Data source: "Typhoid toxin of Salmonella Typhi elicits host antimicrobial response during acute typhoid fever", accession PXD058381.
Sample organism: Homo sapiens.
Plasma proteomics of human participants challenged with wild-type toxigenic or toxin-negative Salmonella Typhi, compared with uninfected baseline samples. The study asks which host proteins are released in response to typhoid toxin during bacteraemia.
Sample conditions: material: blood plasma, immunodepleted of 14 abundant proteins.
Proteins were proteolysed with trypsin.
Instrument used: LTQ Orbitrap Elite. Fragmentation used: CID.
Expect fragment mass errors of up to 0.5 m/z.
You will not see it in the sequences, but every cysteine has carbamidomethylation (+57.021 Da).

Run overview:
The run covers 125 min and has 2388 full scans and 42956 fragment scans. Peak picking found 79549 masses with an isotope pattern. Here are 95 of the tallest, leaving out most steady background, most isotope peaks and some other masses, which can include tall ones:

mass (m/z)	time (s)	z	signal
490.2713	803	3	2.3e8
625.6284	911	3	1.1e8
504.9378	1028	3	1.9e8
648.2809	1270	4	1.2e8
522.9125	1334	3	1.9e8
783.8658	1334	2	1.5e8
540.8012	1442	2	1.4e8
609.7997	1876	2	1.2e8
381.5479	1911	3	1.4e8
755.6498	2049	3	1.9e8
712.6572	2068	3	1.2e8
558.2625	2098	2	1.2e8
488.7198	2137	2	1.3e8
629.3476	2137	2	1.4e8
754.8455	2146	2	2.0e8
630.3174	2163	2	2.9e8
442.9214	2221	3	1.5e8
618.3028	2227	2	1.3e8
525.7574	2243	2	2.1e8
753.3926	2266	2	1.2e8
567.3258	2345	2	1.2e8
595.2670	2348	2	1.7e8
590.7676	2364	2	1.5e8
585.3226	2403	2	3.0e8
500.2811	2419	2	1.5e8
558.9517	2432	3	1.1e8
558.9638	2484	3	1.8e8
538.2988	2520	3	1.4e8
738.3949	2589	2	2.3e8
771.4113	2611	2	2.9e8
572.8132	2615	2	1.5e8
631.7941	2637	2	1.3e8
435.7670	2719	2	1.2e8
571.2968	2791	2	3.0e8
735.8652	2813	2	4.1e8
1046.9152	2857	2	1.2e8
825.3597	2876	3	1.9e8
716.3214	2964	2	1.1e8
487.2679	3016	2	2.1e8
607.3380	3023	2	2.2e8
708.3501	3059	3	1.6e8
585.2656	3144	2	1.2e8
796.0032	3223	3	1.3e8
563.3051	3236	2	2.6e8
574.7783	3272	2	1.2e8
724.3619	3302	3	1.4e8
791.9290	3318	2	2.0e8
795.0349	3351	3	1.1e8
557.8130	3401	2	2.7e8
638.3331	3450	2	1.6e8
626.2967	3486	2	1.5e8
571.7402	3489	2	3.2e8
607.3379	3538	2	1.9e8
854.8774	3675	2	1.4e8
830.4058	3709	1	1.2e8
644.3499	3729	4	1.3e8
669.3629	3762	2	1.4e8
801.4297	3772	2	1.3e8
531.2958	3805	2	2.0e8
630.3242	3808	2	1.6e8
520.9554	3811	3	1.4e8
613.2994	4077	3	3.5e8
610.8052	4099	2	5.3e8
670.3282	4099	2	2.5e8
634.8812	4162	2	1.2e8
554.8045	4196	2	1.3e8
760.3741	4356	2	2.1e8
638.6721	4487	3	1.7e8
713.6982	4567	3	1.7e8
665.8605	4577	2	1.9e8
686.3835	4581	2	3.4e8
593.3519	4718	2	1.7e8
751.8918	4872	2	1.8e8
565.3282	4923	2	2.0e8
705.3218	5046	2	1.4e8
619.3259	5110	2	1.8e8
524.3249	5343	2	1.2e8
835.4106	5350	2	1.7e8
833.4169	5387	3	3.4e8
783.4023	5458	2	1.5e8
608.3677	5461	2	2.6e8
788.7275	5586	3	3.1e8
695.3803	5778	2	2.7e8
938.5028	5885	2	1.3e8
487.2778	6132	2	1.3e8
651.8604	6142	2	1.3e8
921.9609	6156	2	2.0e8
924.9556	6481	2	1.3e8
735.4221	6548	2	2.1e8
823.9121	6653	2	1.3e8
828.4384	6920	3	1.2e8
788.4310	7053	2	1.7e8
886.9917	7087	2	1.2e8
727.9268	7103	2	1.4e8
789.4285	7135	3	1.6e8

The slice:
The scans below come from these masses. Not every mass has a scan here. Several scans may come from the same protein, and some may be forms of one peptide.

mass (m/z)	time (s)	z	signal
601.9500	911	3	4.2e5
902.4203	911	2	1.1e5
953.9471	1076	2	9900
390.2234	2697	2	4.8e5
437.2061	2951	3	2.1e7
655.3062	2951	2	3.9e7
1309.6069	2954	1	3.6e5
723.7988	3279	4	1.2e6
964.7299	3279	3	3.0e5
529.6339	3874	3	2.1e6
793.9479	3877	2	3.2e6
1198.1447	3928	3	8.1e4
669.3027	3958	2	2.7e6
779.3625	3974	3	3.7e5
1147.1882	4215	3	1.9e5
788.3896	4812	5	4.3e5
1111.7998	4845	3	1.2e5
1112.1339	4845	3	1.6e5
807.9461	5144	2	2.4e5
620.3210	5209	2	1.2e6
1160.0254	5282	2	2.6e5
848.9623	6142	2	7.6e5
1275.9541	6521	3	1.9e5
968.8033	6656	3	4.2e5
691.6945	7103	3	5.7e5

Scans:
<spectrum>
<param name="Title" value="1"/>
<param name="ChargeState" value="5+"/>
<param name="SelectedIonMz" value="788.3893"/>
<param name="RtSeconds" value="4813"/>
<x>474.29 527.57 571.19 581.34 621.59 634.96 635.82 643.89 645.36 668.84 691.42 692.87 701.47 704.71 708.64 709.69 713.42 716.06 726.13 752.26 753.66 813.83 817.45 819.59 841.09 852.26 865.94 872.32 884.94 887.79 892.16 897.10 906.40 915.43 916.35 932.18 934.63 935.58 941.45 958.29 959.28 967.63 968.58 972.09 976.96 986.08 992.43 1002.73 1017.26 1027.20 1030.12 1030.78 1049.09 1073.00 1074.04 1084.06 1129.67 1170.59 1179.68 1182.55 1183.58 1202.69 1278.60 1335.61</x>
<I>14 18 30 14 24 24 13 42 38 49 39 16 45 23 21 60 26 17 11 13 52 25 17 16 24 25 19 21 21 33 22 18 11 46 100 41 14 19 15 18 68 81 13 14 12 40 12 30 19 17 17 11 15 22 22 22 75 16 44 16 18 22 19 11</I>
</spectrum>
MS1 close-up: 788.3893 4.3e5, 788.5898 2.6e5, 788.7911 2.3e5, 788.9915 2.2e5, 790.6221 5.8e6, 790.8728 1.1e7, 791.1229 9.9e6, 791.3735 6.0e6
What each peak is:
915.43,y(8)+
643.89,y(12)++
897.10,y(16)++
1002.73,y(18)++ +PN
668.84,y(18)+++
887.79,y(24)+++
959.28,y(26)+++ +SQ
992.43,y(27)+++ +V
932.18,b(16)++
967.63,b(17)++ +A
645.36,b(17)+++
1073.00,b(19)++ +PN
1129.67,b(20)++ +L
753.66,b(20)+++
Proposed sequence: YLSDHSFLVSQGDREQAPNLVYMVTGNPASDEIKR selected as M+1 (fairly confident)

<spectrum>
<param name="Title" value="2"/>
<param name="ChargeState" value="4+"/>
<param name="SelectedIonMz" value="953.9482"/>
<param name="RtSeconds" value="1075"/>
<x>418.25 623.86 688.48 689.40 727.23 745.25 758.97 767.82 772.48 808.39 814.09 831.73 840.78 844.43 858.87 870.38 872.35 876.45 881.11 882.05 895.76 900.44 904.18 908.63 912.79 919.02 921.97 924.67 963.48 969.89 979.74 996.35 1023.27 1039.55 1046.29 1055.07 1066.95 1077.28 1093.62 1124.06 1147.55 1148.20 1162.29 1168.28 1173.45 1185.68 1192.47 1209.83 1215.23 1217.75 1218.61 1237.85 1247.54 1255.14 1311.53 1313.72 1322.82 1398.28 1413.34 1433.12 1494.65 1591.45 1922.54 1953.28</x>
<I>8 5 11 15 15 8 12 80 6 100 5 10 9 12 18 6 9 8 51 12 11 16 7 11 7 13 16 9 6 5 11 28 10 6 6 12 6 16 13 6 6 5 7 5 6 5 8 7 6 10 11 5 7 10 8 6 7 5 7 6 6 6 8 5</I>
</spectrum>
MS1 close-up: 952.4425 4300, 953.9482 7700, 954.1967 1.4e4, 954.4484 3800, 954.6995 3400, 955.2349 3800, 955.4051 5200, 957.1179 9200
What each peak is:
1077.28,y(10)+
1247.54,y(12)+ +GL
814.09,y(15)++ +HLE
979.74,y(18)++ +EMA
767.82,y(21)+++ +LTK
1215.23,y(22)++ +E
881.11,y(24)+++ +PD
1093.62,b(19)++
1162.29,b(20)++ +H
1218.61,b(21)++ +L
1311.53,b(23)++ +EG
1494.65,b(13)-H2O+
Proposed sequence: MLEDSESSYEPDELTKEMAHLEGLMKDLNAITTA selected as M+1 (fairly confident)

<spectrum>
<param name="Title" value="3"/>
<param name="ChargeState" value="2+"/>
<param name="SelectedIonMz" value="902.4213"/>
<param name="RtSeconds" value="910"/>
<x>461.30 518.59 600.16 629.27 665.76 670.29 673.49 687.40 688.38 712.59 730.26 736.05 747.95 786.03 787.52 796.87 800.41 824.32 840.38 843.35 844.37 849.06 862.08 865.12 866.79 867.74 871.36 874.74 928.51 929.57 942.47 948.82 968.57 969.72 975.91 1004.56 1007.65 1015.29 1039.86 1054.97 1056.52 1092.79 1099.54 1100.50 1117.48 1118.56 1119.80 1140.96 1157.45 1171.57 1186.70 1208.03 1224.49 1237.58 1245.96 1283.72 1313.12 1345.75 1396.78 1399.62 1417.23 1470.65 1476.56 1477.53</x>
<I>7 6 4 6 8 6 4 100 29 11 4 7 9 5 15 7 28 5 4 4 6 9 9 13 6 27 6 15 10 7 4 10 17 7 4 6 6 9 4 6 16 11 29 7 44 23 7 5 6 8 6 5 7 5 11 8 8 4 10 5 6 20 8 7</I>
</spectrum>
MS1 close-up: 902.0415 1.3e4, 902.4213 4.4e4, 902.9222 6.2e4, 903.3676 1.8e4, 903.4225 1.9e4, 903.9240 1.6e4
What each peak is:
461.30,y(4)+
687.40,y(6)+ +PE
800.41,y(7)+ +I
928.51,y(8)+ +K
1056.52,y(9)+ +Q
787.52,y(14)++
1117.48,b(10)+
670.29,y(6)-NH3+
730.26,b(7)-H2O+
1099.54,b(10)-H2O+
688.38,y(6)+ M+1
929.57,y(8)+ M+1
1118.56,b(10)+ M+1
Proposed sequence: TEDEGSEQKIPEATNR (confident)

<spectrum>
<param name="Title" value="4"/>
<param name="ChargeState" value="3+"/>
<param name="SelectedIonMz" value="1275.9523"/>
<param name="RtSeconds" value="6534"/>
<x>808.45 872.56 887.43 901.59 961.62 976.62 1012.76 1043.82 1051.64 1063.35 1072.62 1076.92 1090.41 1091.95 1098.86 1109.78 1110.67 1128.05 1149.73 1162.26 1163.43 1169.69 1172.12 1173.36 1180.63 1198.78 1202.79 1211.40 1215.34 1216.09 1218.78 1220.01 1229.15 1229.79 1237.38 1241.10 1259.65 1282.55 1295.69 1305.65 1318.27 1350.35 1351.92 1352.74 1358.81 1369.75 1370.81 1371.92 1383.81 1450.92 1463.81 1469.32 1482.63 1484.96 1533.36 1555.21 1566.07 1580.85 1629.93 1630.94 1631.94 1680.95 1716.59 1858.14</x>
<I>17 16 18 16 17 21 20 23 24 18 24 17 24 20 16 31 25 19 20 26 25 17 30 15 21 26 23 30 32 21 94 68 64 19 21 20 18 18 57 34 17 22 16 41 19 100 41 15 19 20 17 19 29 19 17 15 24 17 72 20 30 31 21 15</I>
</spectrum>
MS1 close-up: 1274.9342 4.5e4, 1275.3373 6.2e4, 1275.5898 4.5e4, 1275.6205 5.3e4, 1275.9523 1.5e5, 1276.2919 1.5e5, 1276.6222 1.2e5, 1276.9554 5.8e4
What each peak is:
872.56,y(8)+
1072.62,y(10)+ +SI
1369.75,y(13)+ +SPL
1629.93,y(15)+ +FL
1043.82,y(19)++
1358.81,y(25)++
1109.78,b(9)+
1180.63,b(10)+ +A
1295.69,b(11)+ +D
1098.86,b(19)++
1172.12,b(20)++ +F
1352.74,y(13)-NH3+
1110.67,b(9)+ M+1
1370.81,y(13)+ M+1
1630.94,y(15)+ M+1
Proposed sequence: FATTFYQHLADSKNDNDNIFLSPLSISTAFAM[Oxidation]TK selected as M+1 (tentative); alternatively FATTFYQHLADSKN[Deamidated]DNDNIFLSPLSISTAFAM[Oxidation]TK (doubtful); alternatively FATTFYQHLADSKNDN[Deamidated]DNIFLSPLSISTAFAM[Oxidation]TK (doubtful); alternatively FATTFYQHLADSKNDNDN[Deamidated]IFLSPLSISTAFAM[Oxidation]TK (doubtful)

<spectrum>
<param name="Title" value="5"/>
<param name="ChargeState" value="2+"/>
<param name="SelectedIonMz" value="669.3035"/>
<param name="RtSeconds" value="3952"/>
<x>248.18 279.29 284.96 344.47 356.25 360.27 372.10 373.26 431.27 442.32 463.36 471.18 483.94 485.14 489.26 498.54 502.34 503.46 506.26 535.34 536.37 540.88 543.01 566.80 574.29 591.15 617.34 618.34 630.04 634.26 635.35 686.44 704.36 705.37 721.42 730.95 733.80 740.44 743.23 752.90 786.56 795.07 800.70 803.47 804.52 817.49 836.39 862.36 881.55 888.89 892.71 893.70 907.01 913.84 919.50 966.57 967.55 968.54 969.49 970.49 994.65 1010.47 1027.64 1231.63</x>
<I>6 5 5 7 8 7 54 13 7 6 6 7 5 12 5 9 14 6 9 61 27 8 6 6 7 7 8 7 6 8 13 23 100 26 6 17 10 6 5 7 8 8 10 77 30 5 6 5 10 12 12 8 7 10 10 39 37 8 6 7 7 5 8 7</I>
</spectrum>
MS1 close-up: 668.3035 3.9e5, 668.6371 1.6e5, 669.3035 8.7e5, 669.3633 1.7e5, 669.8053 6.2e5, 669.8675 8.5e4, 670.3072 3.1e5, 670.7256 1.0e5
What each peak is:
431.27,y(3)+ +FHK
502.34,y(4)+ +A
617.34,y(5)+ +D
704.36,y(6)+ +S
803.47,y(7)+ +V
966.57,y(8)+ +Y
483.94,y(8)++
372.10,b(3)+ +[Formyl]-DDL
535.34,b(4)+ +Y
634.26,b(5)+ +V
721.42,b(6)+ +S
836.39,b(7)+ +D
686.44,y(6)-H2O+
786.56,y(7)-NH3+
373.26,b(3)+ M+1
503.46,y(4)+ M+1
536.37,b(4)+ M+1
705.37,y(6)+ M+1
804.52,y(7)+ M+1
Proposed sequence: [Formyl]-DDLYVSDAFHK (fairly confident)

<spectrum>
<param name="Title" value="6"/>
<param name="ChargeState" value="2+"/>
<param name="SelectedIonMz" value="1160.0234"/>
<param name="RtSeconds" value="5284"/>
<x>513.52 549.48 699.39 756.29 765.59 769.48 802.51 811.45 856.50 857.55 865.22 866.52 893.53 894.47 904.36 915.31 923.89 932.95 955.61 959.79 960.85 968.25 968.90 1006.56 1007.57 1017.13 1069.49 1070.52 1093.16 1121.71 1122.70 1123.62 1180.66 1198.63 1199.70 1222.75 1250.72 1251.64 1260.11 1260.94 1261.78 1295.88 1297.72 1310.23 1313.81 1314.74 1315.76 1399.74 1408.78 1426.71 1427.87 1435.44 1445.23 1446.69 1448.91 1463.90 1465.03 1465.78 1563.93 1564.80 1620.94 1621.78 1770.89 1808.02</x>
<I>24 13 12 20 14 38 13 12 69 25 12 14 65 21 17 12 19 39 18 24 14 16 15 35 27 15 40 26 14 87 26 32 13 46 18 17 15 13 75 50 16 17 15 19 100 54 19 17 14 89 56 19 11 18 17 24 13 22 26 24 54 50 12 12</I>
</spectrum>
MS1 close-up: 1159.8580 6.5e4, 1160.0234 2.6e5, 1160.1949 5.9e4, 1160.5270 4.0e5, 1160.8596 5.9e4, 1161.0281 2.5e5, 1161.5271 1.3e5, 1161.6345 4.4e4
What each peak is:
549.48,y(5)+
769.48,y(7)+ +GY
856.50,y(8)+ +S
955.61,y(9)+ +V
1069.49,y(10)+ +N
1198.63,y(11)+ +E
1313.81,y(12)+ +D
1426.71,y(13)+ +L
1563.93,y(14)+ +H
1620.94,y(15)+ +G
904.36,y(16)++ +W
968.25,y(18)++ +AG
513.52,b(5)+
699.39,b(6)+ +W
756.29,b(7)+ +G
893.53,b(8)+ +H
1006.56,b(9)+ +L
1121.71,b(10)+ +D
1250.72,b(11)+ +E
1463.90,b(13)+ +NV
1770.89,b(16)+ +SGY
1180.66,y(11)-H2O+
1408.78,y(13)-H2O+
1446.69,b(13)-NH3+
857.55,y(8)+ M+1
894.47,b(8)+ M+1
1007.57,b(9)+ M+1
1070.52,y(10)+ M+1
1122.70,b(10)+ M+1
1199.70,y(11)+ M+1
1251.64,b(11)+ M+1
1314.74,y(12)+ M+1
1427.87,y(13)+ M+1
1465.03,b(13)+ M+1
1564.80,y(14)+ M+1
1621.78,y(15)+ M+1
Proposed sequence: CQ[Ammonia-loss]IAGWGHLDENVSGYSSSLR (tentative)

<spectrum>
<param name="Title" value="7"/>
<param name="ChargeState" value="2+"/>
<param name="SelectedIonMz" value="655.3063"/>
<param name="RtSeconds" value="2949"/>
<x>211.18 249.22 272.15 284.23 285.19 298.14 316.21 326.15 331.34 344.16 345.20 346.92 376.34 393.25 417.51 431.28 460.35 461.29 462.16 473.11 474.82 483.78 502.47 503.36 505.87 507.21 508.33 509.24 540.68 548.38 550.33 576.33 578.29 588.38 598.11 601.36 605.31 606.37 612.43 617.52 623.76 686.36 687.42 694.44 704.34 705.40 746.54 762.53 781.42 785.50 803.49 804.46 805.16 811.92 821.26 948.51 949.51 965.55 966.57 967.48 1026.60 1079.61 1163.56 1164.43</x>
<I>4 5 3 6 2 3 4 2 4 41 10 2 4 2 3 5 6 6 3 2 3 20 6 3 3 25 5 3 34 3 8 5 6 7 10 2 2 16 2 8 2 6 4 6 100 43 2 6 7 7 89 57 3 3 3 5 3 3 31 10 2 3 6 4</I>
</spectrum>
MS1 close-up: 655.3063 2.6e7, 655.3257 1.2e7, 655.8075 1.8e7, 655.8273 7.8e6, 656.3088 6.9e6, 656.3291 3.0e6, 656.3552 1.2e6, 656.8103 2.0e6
Compared with scan 5, the neutral mass is about 27.99 Da lighter. Shared peaks include scan 5's y(3)+, y(4)+, y(5)+, y(6)+, y(7)+, y(8)+ and y(8)++. Shifted by that mass: scan 5's b(3)+ to 344.16, b(4)+ to 507.21, b(5)+ to 606.37.
What each peak is:
284.23,y(2)+ +HK
431.28,y(3)+ +F
502.47,y(4)+ +A
617.52,y(5)+ +D
704.34,y(6)+ +S
803.49,y(7)+ +V
966.57,y(8)+ +Y
483.78,y(8)++
1079.61,y(9)+ +L
540.68,y(9)++
598.11,y(10)++ +D
344.16,b(3)+ +DDL
507.21,b(4)+ +Y
606.37,b(5)+ +V
1026.60,b(9)+
1163.56,b(10)+ +H
686.36,y(6)-H2O+
785.50,y(7)-H2O+
948.51,y(8)-H2O+
326.15,b(3)-H2O+
588.38,b(5)-H2O+
316.21,a(3)+
578.29,a(5)+
508.33,b(4)+ M+1
705.40,y(6)+ M+1
804.46,y(7)+ M+1
967.48,y(8)+ M+1
1164.43,b(10)+ M+1
Proposed sequence: DDLYVSDAFHK (confident)

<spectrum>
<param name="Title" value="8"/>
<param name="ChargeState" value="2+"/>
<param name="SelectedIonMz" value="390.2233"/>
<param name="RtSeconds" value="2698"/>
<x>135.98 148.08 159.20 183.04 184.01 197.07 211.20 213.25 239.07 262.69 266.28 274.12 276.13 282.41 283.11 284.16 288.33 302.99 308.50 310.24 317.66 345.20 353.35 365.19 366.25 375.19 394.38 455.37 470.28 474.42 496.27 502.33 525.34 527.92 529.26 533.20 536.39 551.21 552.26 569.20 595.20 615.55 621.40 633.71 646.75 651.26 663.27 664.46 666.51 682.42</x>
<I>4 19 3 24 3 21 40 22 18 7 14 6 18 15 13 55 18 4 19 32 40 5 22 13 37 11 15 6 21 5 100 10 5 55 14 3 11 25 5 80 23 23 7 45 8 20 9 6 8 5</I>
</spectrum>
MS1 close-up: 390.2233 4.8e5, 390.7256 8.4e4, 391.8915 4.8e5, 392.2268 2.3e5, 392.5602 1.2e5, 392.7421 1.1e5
What each peak is:
284.16,y(2)+ +HK
470.28,y(4)+ +AD
569.20,y(5)+ +V
682.42,y(6)+ +L
211.20,b(2)+ +PL
310.24,b(3)+ +V
496.27,b(5)+ +AD
266.28,y(2)-H2O+
Proposed sequence: PLVADHK (confident)

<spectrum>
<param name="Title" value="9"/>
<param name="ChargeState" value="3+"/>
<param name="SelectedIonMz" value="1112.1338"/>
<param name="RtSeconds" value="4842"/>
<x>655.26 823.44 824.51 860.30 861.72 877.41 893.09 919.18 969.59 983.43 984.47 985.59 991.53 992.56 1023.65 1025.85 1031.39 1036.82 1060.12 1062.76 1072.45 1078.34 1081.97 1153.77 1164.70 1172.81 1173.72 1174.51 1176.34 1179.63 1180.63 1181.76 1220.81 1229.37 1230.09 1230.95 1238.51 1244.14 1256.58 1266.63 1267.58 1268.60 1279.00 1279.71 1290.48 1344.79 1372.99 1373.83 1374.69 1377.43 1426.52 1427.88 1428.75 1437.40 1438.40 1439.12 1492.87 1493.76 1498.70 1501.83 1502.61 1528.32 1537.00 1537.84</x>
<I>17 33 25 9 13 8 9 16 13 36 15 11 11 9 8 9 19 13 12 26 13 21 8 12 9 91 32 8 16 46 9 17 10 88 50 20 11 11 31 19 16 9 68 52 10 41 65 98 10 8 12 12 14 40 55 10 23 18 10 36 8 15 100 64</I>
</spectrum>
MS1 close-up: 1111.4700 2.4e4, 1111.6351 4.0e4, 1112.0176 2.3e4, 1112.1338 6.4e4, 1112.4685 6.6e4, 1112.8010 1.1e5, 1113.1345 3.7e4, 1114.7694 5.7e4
What each peak is:
655.26,y(5)+
823.44,y(7)+ +PA
983.43,y(8)+ +C
1179.63,y(10)+ +PV
1266.63,y(11)+ +S
1426.52,y(12)+ +C
861.72,y(15)++ +HSA
919.18,y(16)++ +D
969.59,y(17)++ +T
1062.76,y(18)++ +W
1172.81,y(20)++ +YG
1229.37,y(21)++ +L
1279.00,y(22)++ +V
1372.99,y(24)++ +GM
1437.40,y(25)++ +E
1501.83,y(26)++ +Q[Deamidated]
1537.00,y(27)++ +A
991.53,b(9)+
1498.70,b(13)+
1256.58,b(22)++
860.30,b(8)-H2O+
984.47,y(8)+ M+1
1180.63,y(10)+ M+1
1267.58,y(11)+ M+1
Proposed sequence: TCAQ[Deamidated]EGMVLYGWTDHSACSPVCPAGMEYR (doubtful); alternatively TCAQEGMVLYGWTDHSACSPVCPAGMEYR selected as M+1 (doubtful)

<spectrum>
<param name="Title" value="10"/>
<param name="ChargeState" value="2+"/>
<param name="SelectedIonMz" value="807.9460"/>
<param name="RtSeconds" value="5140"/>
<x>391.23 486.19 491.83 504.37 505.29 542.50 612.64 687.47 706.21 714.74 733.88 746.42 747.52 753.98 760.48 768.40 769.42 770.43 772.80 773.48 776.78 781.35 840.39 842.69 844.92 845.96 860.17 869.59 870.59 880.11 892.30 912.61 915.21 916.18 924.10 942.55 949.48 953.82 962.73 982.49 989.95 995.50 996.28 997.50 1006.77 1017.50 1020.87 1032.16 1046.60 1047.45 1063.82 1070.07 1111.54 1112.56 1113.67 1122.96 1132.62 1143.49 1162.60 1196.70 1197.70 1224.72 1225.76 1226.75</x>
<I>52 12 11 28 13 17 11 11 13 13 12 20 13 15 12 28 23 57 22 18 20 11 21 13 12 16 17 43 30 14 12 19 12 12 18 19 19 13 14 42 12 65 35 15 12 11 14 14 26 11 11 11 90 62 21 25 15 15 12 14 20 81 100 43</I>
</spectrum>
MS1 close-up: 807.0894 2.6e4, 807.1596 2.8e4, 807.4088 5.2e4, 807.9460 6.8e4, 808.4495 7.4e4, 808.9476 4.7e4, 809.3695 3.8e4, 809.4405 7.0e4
What each peak is: no assignments
Proposed sequence: unidentified

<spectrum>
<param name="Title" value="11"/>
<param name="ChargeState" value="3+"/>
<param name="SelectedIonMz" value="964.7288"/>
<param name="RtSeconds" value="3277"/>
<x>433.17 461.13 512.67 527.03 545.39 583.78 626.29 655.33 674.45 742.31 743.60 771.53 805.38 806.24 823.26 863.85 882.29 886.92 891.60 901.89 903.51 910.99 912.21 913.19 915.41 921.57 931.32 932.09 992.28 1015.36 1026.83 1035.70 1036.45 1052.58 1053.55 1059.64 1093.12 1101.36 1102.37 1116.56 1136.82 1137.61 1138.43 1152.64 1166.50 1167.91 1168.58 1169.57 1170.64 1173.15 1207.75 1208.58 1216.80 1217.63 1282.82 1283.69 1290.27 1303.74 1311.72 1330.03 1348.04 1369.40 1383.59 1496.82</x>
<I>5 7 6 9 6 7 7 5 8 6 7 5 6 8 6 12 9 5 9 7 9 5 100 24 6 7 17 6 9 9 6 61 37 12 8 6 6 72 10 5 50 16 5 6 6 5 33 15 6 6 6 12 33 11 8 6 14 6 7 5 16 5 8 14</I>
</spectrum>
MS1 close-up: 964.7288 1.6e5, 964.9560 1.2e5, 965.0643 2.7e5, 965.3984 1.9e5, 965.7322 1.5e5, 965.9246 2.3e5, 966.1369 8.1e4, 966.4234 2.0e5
What each peak is:
626.29,y(5)+
915.41,y(7)+ +CE
1052.58,y(8)+ +H
527.03,y(8)++
1166.50,y(9)+ +N
583.78,y(9)++
771.53,y(12)++ +LVY
912.21,y(15)++ +PPS
992.28,y(16)++ +C
1035.70,y(17)++ +S
1101.36,y(18)++ +M
1136.82,y(19)++ +A
1216.80,y(20)++ +C
1290.27,y(21)++ +F
1348.04,y(22)++ +D
931.32,y(23)+++ +P
461.13,b(4)+
823.26,b(7)+ +CAM
882.29,a(8)+
863.85,b(15)++ or y(14)++
1053.55,y(8)+ M+1
Proposed sequence: TPDFCAMSCPPSLVYNHCEHGCPR (confident)

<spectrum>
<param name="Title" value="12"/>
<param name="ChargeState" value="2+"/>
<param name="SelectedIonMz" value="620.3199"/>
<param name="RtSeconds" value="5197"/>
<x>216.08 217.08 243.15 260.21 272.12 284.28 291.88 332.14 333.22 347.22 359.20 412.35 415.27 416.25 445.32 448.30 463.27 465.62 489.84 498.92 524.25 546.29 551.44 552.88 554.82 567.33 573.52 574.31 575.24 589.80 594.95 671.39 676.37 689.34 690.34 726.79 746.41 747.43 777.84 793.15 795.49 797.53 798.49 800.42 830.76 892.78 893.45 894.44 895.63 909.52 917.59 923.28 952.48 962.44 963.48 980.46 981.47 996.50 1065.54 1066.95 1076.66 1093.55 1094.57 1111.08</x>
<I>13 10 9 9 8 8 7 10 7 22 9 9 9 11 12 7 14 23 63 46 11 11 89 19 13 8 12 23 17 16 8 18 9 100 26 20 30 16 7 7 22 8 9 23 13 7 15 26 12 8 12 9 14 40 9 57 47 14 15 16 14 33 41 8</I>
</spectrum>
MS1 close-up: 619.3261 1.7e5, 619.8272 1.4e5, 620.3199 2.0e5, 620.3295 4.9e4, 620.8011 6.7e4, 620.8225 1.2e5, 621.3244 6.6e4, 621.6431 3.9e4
What each peak is:
260.21,y(2)+ +LK
347.22,y(3)+ +S
551.44,y(5)+ +GF
795.49,y(7)+ +ED
332.14,b(2)+ +[Formyl]-FR
445.32,b(3)+ +I
574.31,b(4)+ +E
689.34,b(5)+ +D
746.41,b(6)+ +G
893.45,b(7)+ +F
980.46,b(8)+ +S
1093.55,b(9)+ +L
243.15,y(2)-NH3+
671.39,b(5)-H2O+
962.44,b(8)-H2O+
546.29,a(4)+
952.48,a(8)+
1065.54,a(9)+
690.34,b(5)+ M+1
747.43,b(6)+ M+1
Proposed sequence: [Formyl]-FRIEDGFSLK (fairly confident)

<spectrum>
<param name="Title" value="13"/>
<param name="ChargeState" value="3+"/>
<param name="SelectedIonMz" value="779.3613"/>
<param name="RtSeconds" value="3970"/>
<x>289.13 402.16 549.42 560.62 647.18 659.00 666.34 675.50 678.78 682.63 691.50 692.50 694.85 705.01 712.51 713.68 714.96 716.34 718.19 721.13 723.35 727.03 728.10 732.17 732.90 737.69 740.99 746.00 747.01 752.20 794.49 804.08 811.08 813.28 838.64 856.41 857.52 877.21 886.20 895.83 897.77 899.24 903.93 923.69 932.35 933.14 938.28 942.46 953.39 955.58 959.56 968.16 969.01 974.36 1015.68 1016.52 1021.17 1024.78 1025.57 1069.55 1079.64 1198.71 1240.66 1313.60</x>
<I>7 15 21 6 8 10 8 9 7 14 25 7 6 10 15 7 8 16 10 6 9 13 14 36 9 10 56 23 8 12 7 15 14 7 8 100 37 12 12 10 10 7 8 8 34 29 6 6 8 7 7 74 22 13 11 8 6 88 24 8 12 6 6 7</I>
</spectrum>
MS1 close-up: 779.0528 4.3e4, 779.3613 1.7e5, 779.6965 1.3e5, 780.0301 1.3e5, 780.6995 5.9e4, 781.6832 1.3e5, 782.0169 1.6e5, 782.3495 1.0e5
What each peak is:
549.42,y(5)+
712.51,y(6)+ +Y
856.41,y(8)+ +SG
955.58,y(9)+ +V
1069.55,y(10)+ +N
1198.71,y(11)+ +E
1313.60,y(12)+ +D
811.08,y(15)++ +GHL
903.93,y(16)++ +W
932.35,y(17)++ +G
968.16,y(18)++ +A
289.13,b(2)+ +CQ
402.16,b(3)+ +I
716.34,b(6)+ +AGW
691.50,b(12)++
740.99,b(13)++ +V
705.01,y(13)-H2O++
1079.64,y(20)-H2O++
804.08,b(15)-H2O++
1024.78,y(19)++ or b(19)++
713.68,y(6)+ M+1
857.52,y(8)+ M+1
Proposed sequence: CQIAGWGHLDENVSGYSSSLR (confident)

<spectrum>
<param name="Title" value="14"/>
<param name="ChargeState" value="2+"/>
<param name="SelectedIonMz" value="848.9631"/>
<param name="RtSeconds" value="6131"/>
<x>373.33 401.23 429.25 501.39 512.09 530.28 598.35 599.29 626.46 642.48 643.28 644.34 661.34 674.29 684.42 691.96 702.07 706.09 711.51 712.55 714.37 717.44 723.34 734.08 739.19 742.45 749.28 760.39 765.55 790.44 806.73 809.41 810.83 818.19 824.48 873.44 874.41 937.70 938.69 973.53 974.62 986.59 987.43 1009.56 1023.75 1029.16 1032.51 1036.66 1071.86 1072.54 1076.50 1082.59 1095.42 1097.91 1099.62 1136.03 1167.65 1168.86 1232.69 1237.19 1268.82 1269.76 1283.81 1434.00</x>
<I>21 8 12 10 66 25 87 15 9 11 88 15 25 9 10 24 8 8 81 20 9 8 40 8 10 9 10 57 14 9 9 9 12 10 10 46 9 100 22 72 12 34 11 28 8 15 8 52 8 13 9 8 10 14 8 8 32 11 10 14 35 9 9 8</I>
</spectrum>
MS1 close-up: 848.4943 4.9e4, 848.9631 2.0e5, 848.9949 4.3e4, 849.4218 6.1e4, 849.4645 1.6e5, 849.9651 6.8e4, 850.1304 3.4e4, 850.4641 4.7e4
What each peak is:
373.33,y(3)+ +PEK
501.39,y(4)+ +K
598.35,y(5)+ +P
711.51,y(6)+ +L
824.48,y(7)+ +I
937.70,y(8)+ +L
1036.66,y(9)+ +V
1167.65,y(10)+ +M
1268.82,y(11)+ +T
749.28,y(13)++ +DI
806.73,y(14)++ +D
429.25,b(4)+
530.28,b(5)+ +T
661.34,b(6)+ +M
760.39,b(7)+ +V
873.44,b(8)+ +L
986.59,b(9)+ +I
1099.62,b(10)+ +L
643.28,b(6)-H2O+
742.45,b(7)-H2O+
1082.59,b(10)-NH3+
401.23,a(4)+
599.29,y(5)+ M+1
644.34,b(6)-H2O+ M+1
712.55,y(6)+ M+1
874.41,b(8)+ M+1
938.69,y(8)+ M+1
987.43,b(9)+ M+1
1269.76,y(11)+ M+1
Proposed sequence: [Formyl]-GDDITMVLILPKPEK (fairly confident)

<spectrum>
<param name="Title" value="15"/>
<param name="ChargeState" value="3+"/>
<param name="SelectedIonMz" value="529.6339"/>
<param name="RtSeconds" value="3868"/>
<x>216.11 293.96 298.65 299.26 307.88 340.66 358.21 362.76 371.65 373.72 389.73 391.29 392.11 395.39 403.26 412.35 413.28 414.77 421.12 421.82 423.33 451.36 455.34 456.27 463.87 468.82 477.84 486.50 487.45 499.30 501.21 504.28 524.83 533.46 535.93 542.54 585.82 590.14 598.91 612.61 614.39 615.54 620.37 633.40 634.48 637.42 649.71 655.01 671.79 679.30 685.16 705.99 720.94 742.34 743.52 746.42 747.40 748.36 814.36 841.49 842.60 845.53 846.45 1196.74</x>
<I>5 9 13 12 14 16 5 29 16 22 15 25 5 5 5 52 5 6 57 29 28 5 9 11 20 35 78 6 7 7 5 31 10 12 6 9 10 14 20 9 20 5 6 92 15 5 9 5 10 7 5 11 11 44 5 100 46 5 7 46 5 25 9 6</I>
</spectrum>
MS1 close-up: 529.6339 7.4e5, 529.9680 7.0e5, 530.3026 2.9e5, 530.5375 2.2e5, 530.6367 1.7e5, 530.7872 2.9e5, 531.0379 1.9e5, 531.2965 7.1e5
What each peak is:
391.29,y(3)+ +PFK
504.28,y(4)+ +L
633.40,y(5)+ +E
746.42,y(6)+ +L
373.72,y(6)++
845.53,y(7)+ +V
423.33,y(7)++
456.27,b(4)+
614.39,b(6)+ +GT
307.88,b(6)++
742.34,b(7)+ +Q
371.65,b(7)++
841.49,b(8)+ +V
421.12,b(8)++
477.84,b(9)++ +L
542.54,b(10)++ +E
1196.74,b(11)+ +L
598.91,b(11)++
720.94,b(13)++ +PF
362.76,b(7)-H2O++
412.35,b(8)-H2O++
468.82,b(9)-H2O++
533.46,b(10)-H2O++
299.26,a(3)+
392.11,y(3)+ M+1
615.54,b(6)+ M+1
634.48,y(5)+ M+1
743.52,b(7)+ M+1
747.40,y(6)+ M+1
842.60,b(8)+ M+1
846.45,y(7)+ M+1
Proposed sequence: RVAEGTQVLELPFK (confident)

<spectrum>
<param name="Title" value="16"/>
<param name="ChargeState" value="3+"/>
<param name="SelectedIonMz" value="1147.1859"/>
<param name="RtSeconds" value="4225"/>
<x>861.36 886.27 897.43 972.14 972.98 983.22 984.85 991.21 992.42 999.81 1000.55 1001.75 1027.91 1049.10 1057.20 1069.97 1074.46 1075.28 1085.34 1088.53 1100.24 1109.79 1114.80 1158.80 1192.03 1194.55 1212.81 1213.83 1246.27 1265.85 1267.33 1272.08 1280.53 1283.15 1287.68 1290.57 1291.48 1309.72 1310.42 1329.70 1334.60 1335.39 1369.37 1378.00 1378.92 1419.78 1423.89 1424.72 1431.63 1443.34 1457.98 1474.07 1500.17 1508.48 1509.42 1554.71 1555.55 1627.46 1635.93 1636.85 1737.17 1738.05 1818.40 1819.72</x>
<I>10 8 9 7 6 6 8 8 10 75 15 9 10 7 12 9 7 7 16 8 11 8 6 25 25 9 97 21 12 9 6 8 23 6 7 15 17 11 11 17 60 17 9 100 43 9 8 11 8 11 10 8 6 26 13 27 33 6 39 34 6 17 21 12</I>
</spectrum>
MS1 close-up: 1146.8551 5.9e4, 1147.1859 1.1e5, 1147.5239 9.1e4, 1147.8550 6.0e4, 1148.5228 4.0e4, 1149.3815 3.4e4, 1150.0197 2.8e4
What each peak is:
999.81,y(19)++
1100.24,y(21)++ +SI
1192.03,y(23)++ +PS
1272.08,y(24)++ +C
1329.70,y(25)++ +D
1378.00,y(26)++ +P
1457.98,y(27)++ +C
1508.48,y(28)++ +T
1109.79,y(30)+++ +YM[Oxidation]
897.43,b(7)+
1555.55,b(28)++
991.21,y(19)-H2O++
1369.37,y(26)-H2O++
1310.42,b(11)-H2O+
Proposed sequence: IYM[Oxidation]TCPDCPSSIPTDSSN[Deamidated]HQVLEAATESLAK (tentative); alternatively IYM[Oxidation]TCPDCPSSIPTDSSNHQ[Deamidated]VLEAATESLAK (doubtful)

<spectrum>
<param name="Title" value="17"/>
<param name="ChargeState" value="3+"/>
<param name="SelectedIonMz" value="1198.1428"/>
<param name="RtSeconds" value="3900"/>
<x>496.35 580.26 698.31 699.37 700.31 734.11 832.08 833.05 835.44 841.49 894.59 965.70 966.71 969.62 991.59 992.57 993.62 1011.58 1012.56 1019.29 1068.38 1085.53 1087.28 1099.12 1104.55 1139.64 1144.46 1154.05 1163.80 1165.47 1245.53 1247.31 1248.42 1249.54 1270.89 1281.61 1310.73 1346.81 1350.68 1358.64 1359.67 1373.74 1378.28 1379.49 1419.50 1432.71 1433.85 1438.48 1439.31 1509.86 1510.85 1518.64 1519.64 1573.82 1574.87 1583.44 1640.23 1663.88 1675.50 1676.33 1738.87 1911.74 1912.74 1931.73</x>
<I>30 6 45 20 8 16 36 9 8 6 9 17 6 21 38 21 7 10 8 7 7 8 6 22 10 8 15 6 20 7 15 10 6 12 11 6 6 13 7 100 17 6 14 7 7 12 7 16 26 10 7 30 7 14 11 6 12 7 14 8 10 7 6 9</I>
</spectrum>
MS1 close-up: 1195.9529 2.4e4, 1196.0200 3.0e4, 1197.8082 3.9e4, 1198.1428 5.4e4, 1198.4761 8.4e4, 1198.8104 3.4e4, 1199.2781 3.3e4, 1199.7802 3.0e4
What each peak is: no assignments
Proposed sequence: unassigned

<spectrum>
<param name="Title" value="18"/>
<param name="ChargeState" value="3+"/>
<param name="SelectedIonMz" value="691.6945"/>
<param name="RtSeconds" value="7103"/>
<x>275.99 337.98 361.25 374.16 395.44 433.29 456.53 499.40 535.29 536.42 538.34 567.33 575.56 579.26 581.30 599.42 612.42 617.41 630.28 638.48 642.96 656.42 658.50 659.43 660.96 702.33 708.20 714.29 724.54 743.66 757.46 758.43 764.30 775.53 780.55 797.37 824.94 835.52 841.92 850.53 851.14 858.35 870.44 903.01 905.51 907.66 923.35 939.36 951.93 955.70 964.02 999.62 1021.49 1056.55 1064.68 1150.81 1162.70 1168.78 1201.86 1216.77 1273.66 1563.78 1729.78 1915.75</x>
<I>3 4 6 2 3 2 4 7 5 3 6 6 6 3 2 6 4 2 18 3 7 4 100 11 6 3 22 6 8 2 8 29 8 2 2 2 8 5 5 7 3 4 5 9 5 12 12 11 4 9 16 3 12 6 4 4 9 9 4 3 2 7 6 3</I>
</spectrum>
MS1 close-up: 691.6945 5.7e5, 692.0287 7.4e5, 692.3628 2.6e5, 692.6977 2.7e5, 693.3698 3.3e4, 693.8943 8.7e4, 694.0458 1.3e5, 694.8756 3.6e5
What each peak is:
581.30,y(9)++
630.28,y(10)++ +P
658.50,y(11)++ +G
708.20,y(12)++ +V
757.46,y(13)++ +V
850.53,y(14)++ +W
374.16,b(4)+
758.43,b(7)+ +WVV
999.62,b(10)+ +GPS
1162.70,b(11)+ +Y
907.66,b(16)++
964.02,b(17)++ +I
1056.55,y(8)-H2O+
797.37,b(8)-H2O+
Proposed sequence: ASSQWVVGPSYFVEYLIK (confident)

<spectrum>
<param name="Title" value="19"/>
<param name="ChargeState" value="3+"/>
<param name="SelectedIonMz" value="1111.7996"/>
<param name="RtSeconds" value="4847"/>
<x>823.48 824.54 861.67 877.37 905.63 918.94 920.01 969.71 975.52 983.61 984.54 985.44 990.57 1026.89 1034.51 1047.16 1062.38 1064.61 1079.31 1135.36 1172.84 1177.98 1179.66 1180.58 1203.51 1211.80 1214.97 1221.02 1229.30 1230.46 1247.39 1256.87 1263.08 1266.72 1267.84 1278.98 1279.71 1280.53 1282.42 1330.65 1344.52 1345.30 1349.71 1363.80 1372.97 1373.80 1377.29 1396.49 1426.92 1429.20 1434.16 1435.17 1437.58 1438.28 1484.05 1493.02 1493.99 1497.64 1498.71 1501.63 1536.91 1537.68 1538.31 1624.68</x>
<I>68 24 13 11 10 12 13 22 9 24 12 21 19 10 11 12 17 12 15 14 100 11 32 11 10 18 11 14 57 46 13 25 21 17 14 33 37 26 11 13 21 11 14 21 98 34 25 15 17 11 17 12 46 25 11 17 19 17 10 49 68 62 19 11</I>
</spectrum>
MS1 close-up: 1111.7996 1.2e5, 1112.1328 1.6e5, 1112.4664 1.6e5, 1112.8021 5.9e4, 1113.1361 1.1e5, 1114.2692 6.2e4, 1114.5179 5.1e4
What each peak is:
823.48,y(7)+
983.61,y(8)+ +C
1179.66,y(10)+ +PV
1266.72,y(11)+ +S
861.67,y(15)++
969.71,y(17)++ +TD
1172.84,y(20)++ +YGW
1229.30,y(21)++ +L
1278.98,y(22)++ +V
1344.52,y(23)++ +M
1372.97,y(24)++ +G
1437.58,y(25)++ +E
1501.63,y(26)++ +Q
1536.91,y(27)++ +A
877.37,b(8)+
990.57,b(9)+ +L
1034.51,b(18)++
1434.16,b(26)++
918.94,y(16)++ or b(16)++
1497.64,y(13)+ or b(13)+
824.54,y(7)+ M+1
984.54,y(8)+ M+1
1180.58,y(10)+ M+1
1267.84,y(11)+ M+1
Proposed sequence: TCAQEGMVLYGWTDHSACSPVCPAGMEYR (confident)

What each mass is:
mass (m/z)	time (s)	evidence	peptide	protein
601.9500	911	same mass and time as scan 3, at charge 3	TEDEGSEQKIPEATNR	SERPINC1
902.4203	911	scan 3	TEDEGSEQKIPEATNR	SERPINC1
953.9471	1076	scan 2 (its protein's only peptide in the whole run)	MLEDSESSYEPDELTKEMAHLEGLMKDLNAITTA selected as M+1	NEO1 (rests on one peptide)
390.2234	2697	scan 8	PLVADHK	HGFAC
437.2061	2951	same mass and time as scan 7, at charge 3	DDLYVSDAFHK	SERPINC1
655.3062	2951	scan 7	DDLYVSDAFHK	SERPINC1
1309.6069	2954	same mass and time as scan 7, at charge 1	DDLYVSDAFHK	SERPINC1
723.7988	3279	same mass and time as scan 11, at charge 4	TPDFCAMSCPPSLVYNHCEHGCPR	VWF
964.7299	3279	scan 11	TPDFCAMSCPPSLVYNHCEHGCPR	VWF
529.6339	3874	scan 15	RVAEGTQVLELPFK	SERPINC1
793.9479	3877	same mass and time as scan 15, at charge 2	RVAEGTQVLELPFK	SERPINC1
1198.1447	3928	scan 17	unassigned	-
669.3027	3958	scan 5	[Formyl]-DDLYVSDAFHK	SERPINC1
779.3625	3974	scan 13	CQIAGWGHLDENVSGYSSSLR	HGFAC
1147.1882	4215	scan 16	IYM[Oxidation]TCPDCPSSIPTDSSN[Deamidated]HQVLEAATESLAK (only a guess)	FETUB, if the peptide is right
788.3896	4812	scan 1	YLSDHSFLVSQGDREQAPNLVYMVTGNPASDEIKR selected as M+1	VWF
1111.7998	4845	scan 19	TCAQEGMVLYGWTDHSACSPVCPAGMEYR	VWF
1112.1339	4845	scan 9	TCAQ[Deamidated]EGMVLYGWTDHSACSPVCPAGMEYR (only a guess)	VWF, if the peptide is right
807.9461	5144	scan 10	unassigned	-
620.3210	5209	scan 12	[Formyl]-FRIEDGFSLK	SERPINC1
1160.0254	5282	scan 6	CQ[Ammonia-loss]IAGWGHLDENVSGYSSSLR (uncertain)	HGFAC, if the peptide is right
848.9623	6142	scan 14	[Formyl]-GDDITMVLILPKPEK	SERPINC1
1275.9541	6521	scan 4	FATTFYQHLADSKNDNDNIFLSPLSISTAFAM[Oxidation]TK selected as M+1 (only a guess)	SERPINC1, if the peptide is right
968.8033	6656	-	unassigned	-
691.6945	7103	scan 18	ASSQWVVGPSYFVEYLIK	FETUB

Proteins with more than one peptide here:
- Scans 1, 11 and 19: 3 peptides of von Willebrand factor (VWF, P04275). These scans cover residues 274-302, 1584-1618 and 2195-2218 of its 2813 residues. Scan 9 may belong here too.
- Scans 3, 5, 7, 12, 14 and 15: 5 peptides of Antithrombin-III (SERPINC1, P01008). These scans cover residues 63-78, 294-322, 355-364 and 392-402 of its 464 residues. Scan 4 may belong here too.
- Scans 8 and 13: 2 peptides of Hepatocyte growth factor activator serine protease (HGFAC, Q04756). These scans cover residues 535-555 and 560-566 of its 655 residues. Scan 6 may belong here too.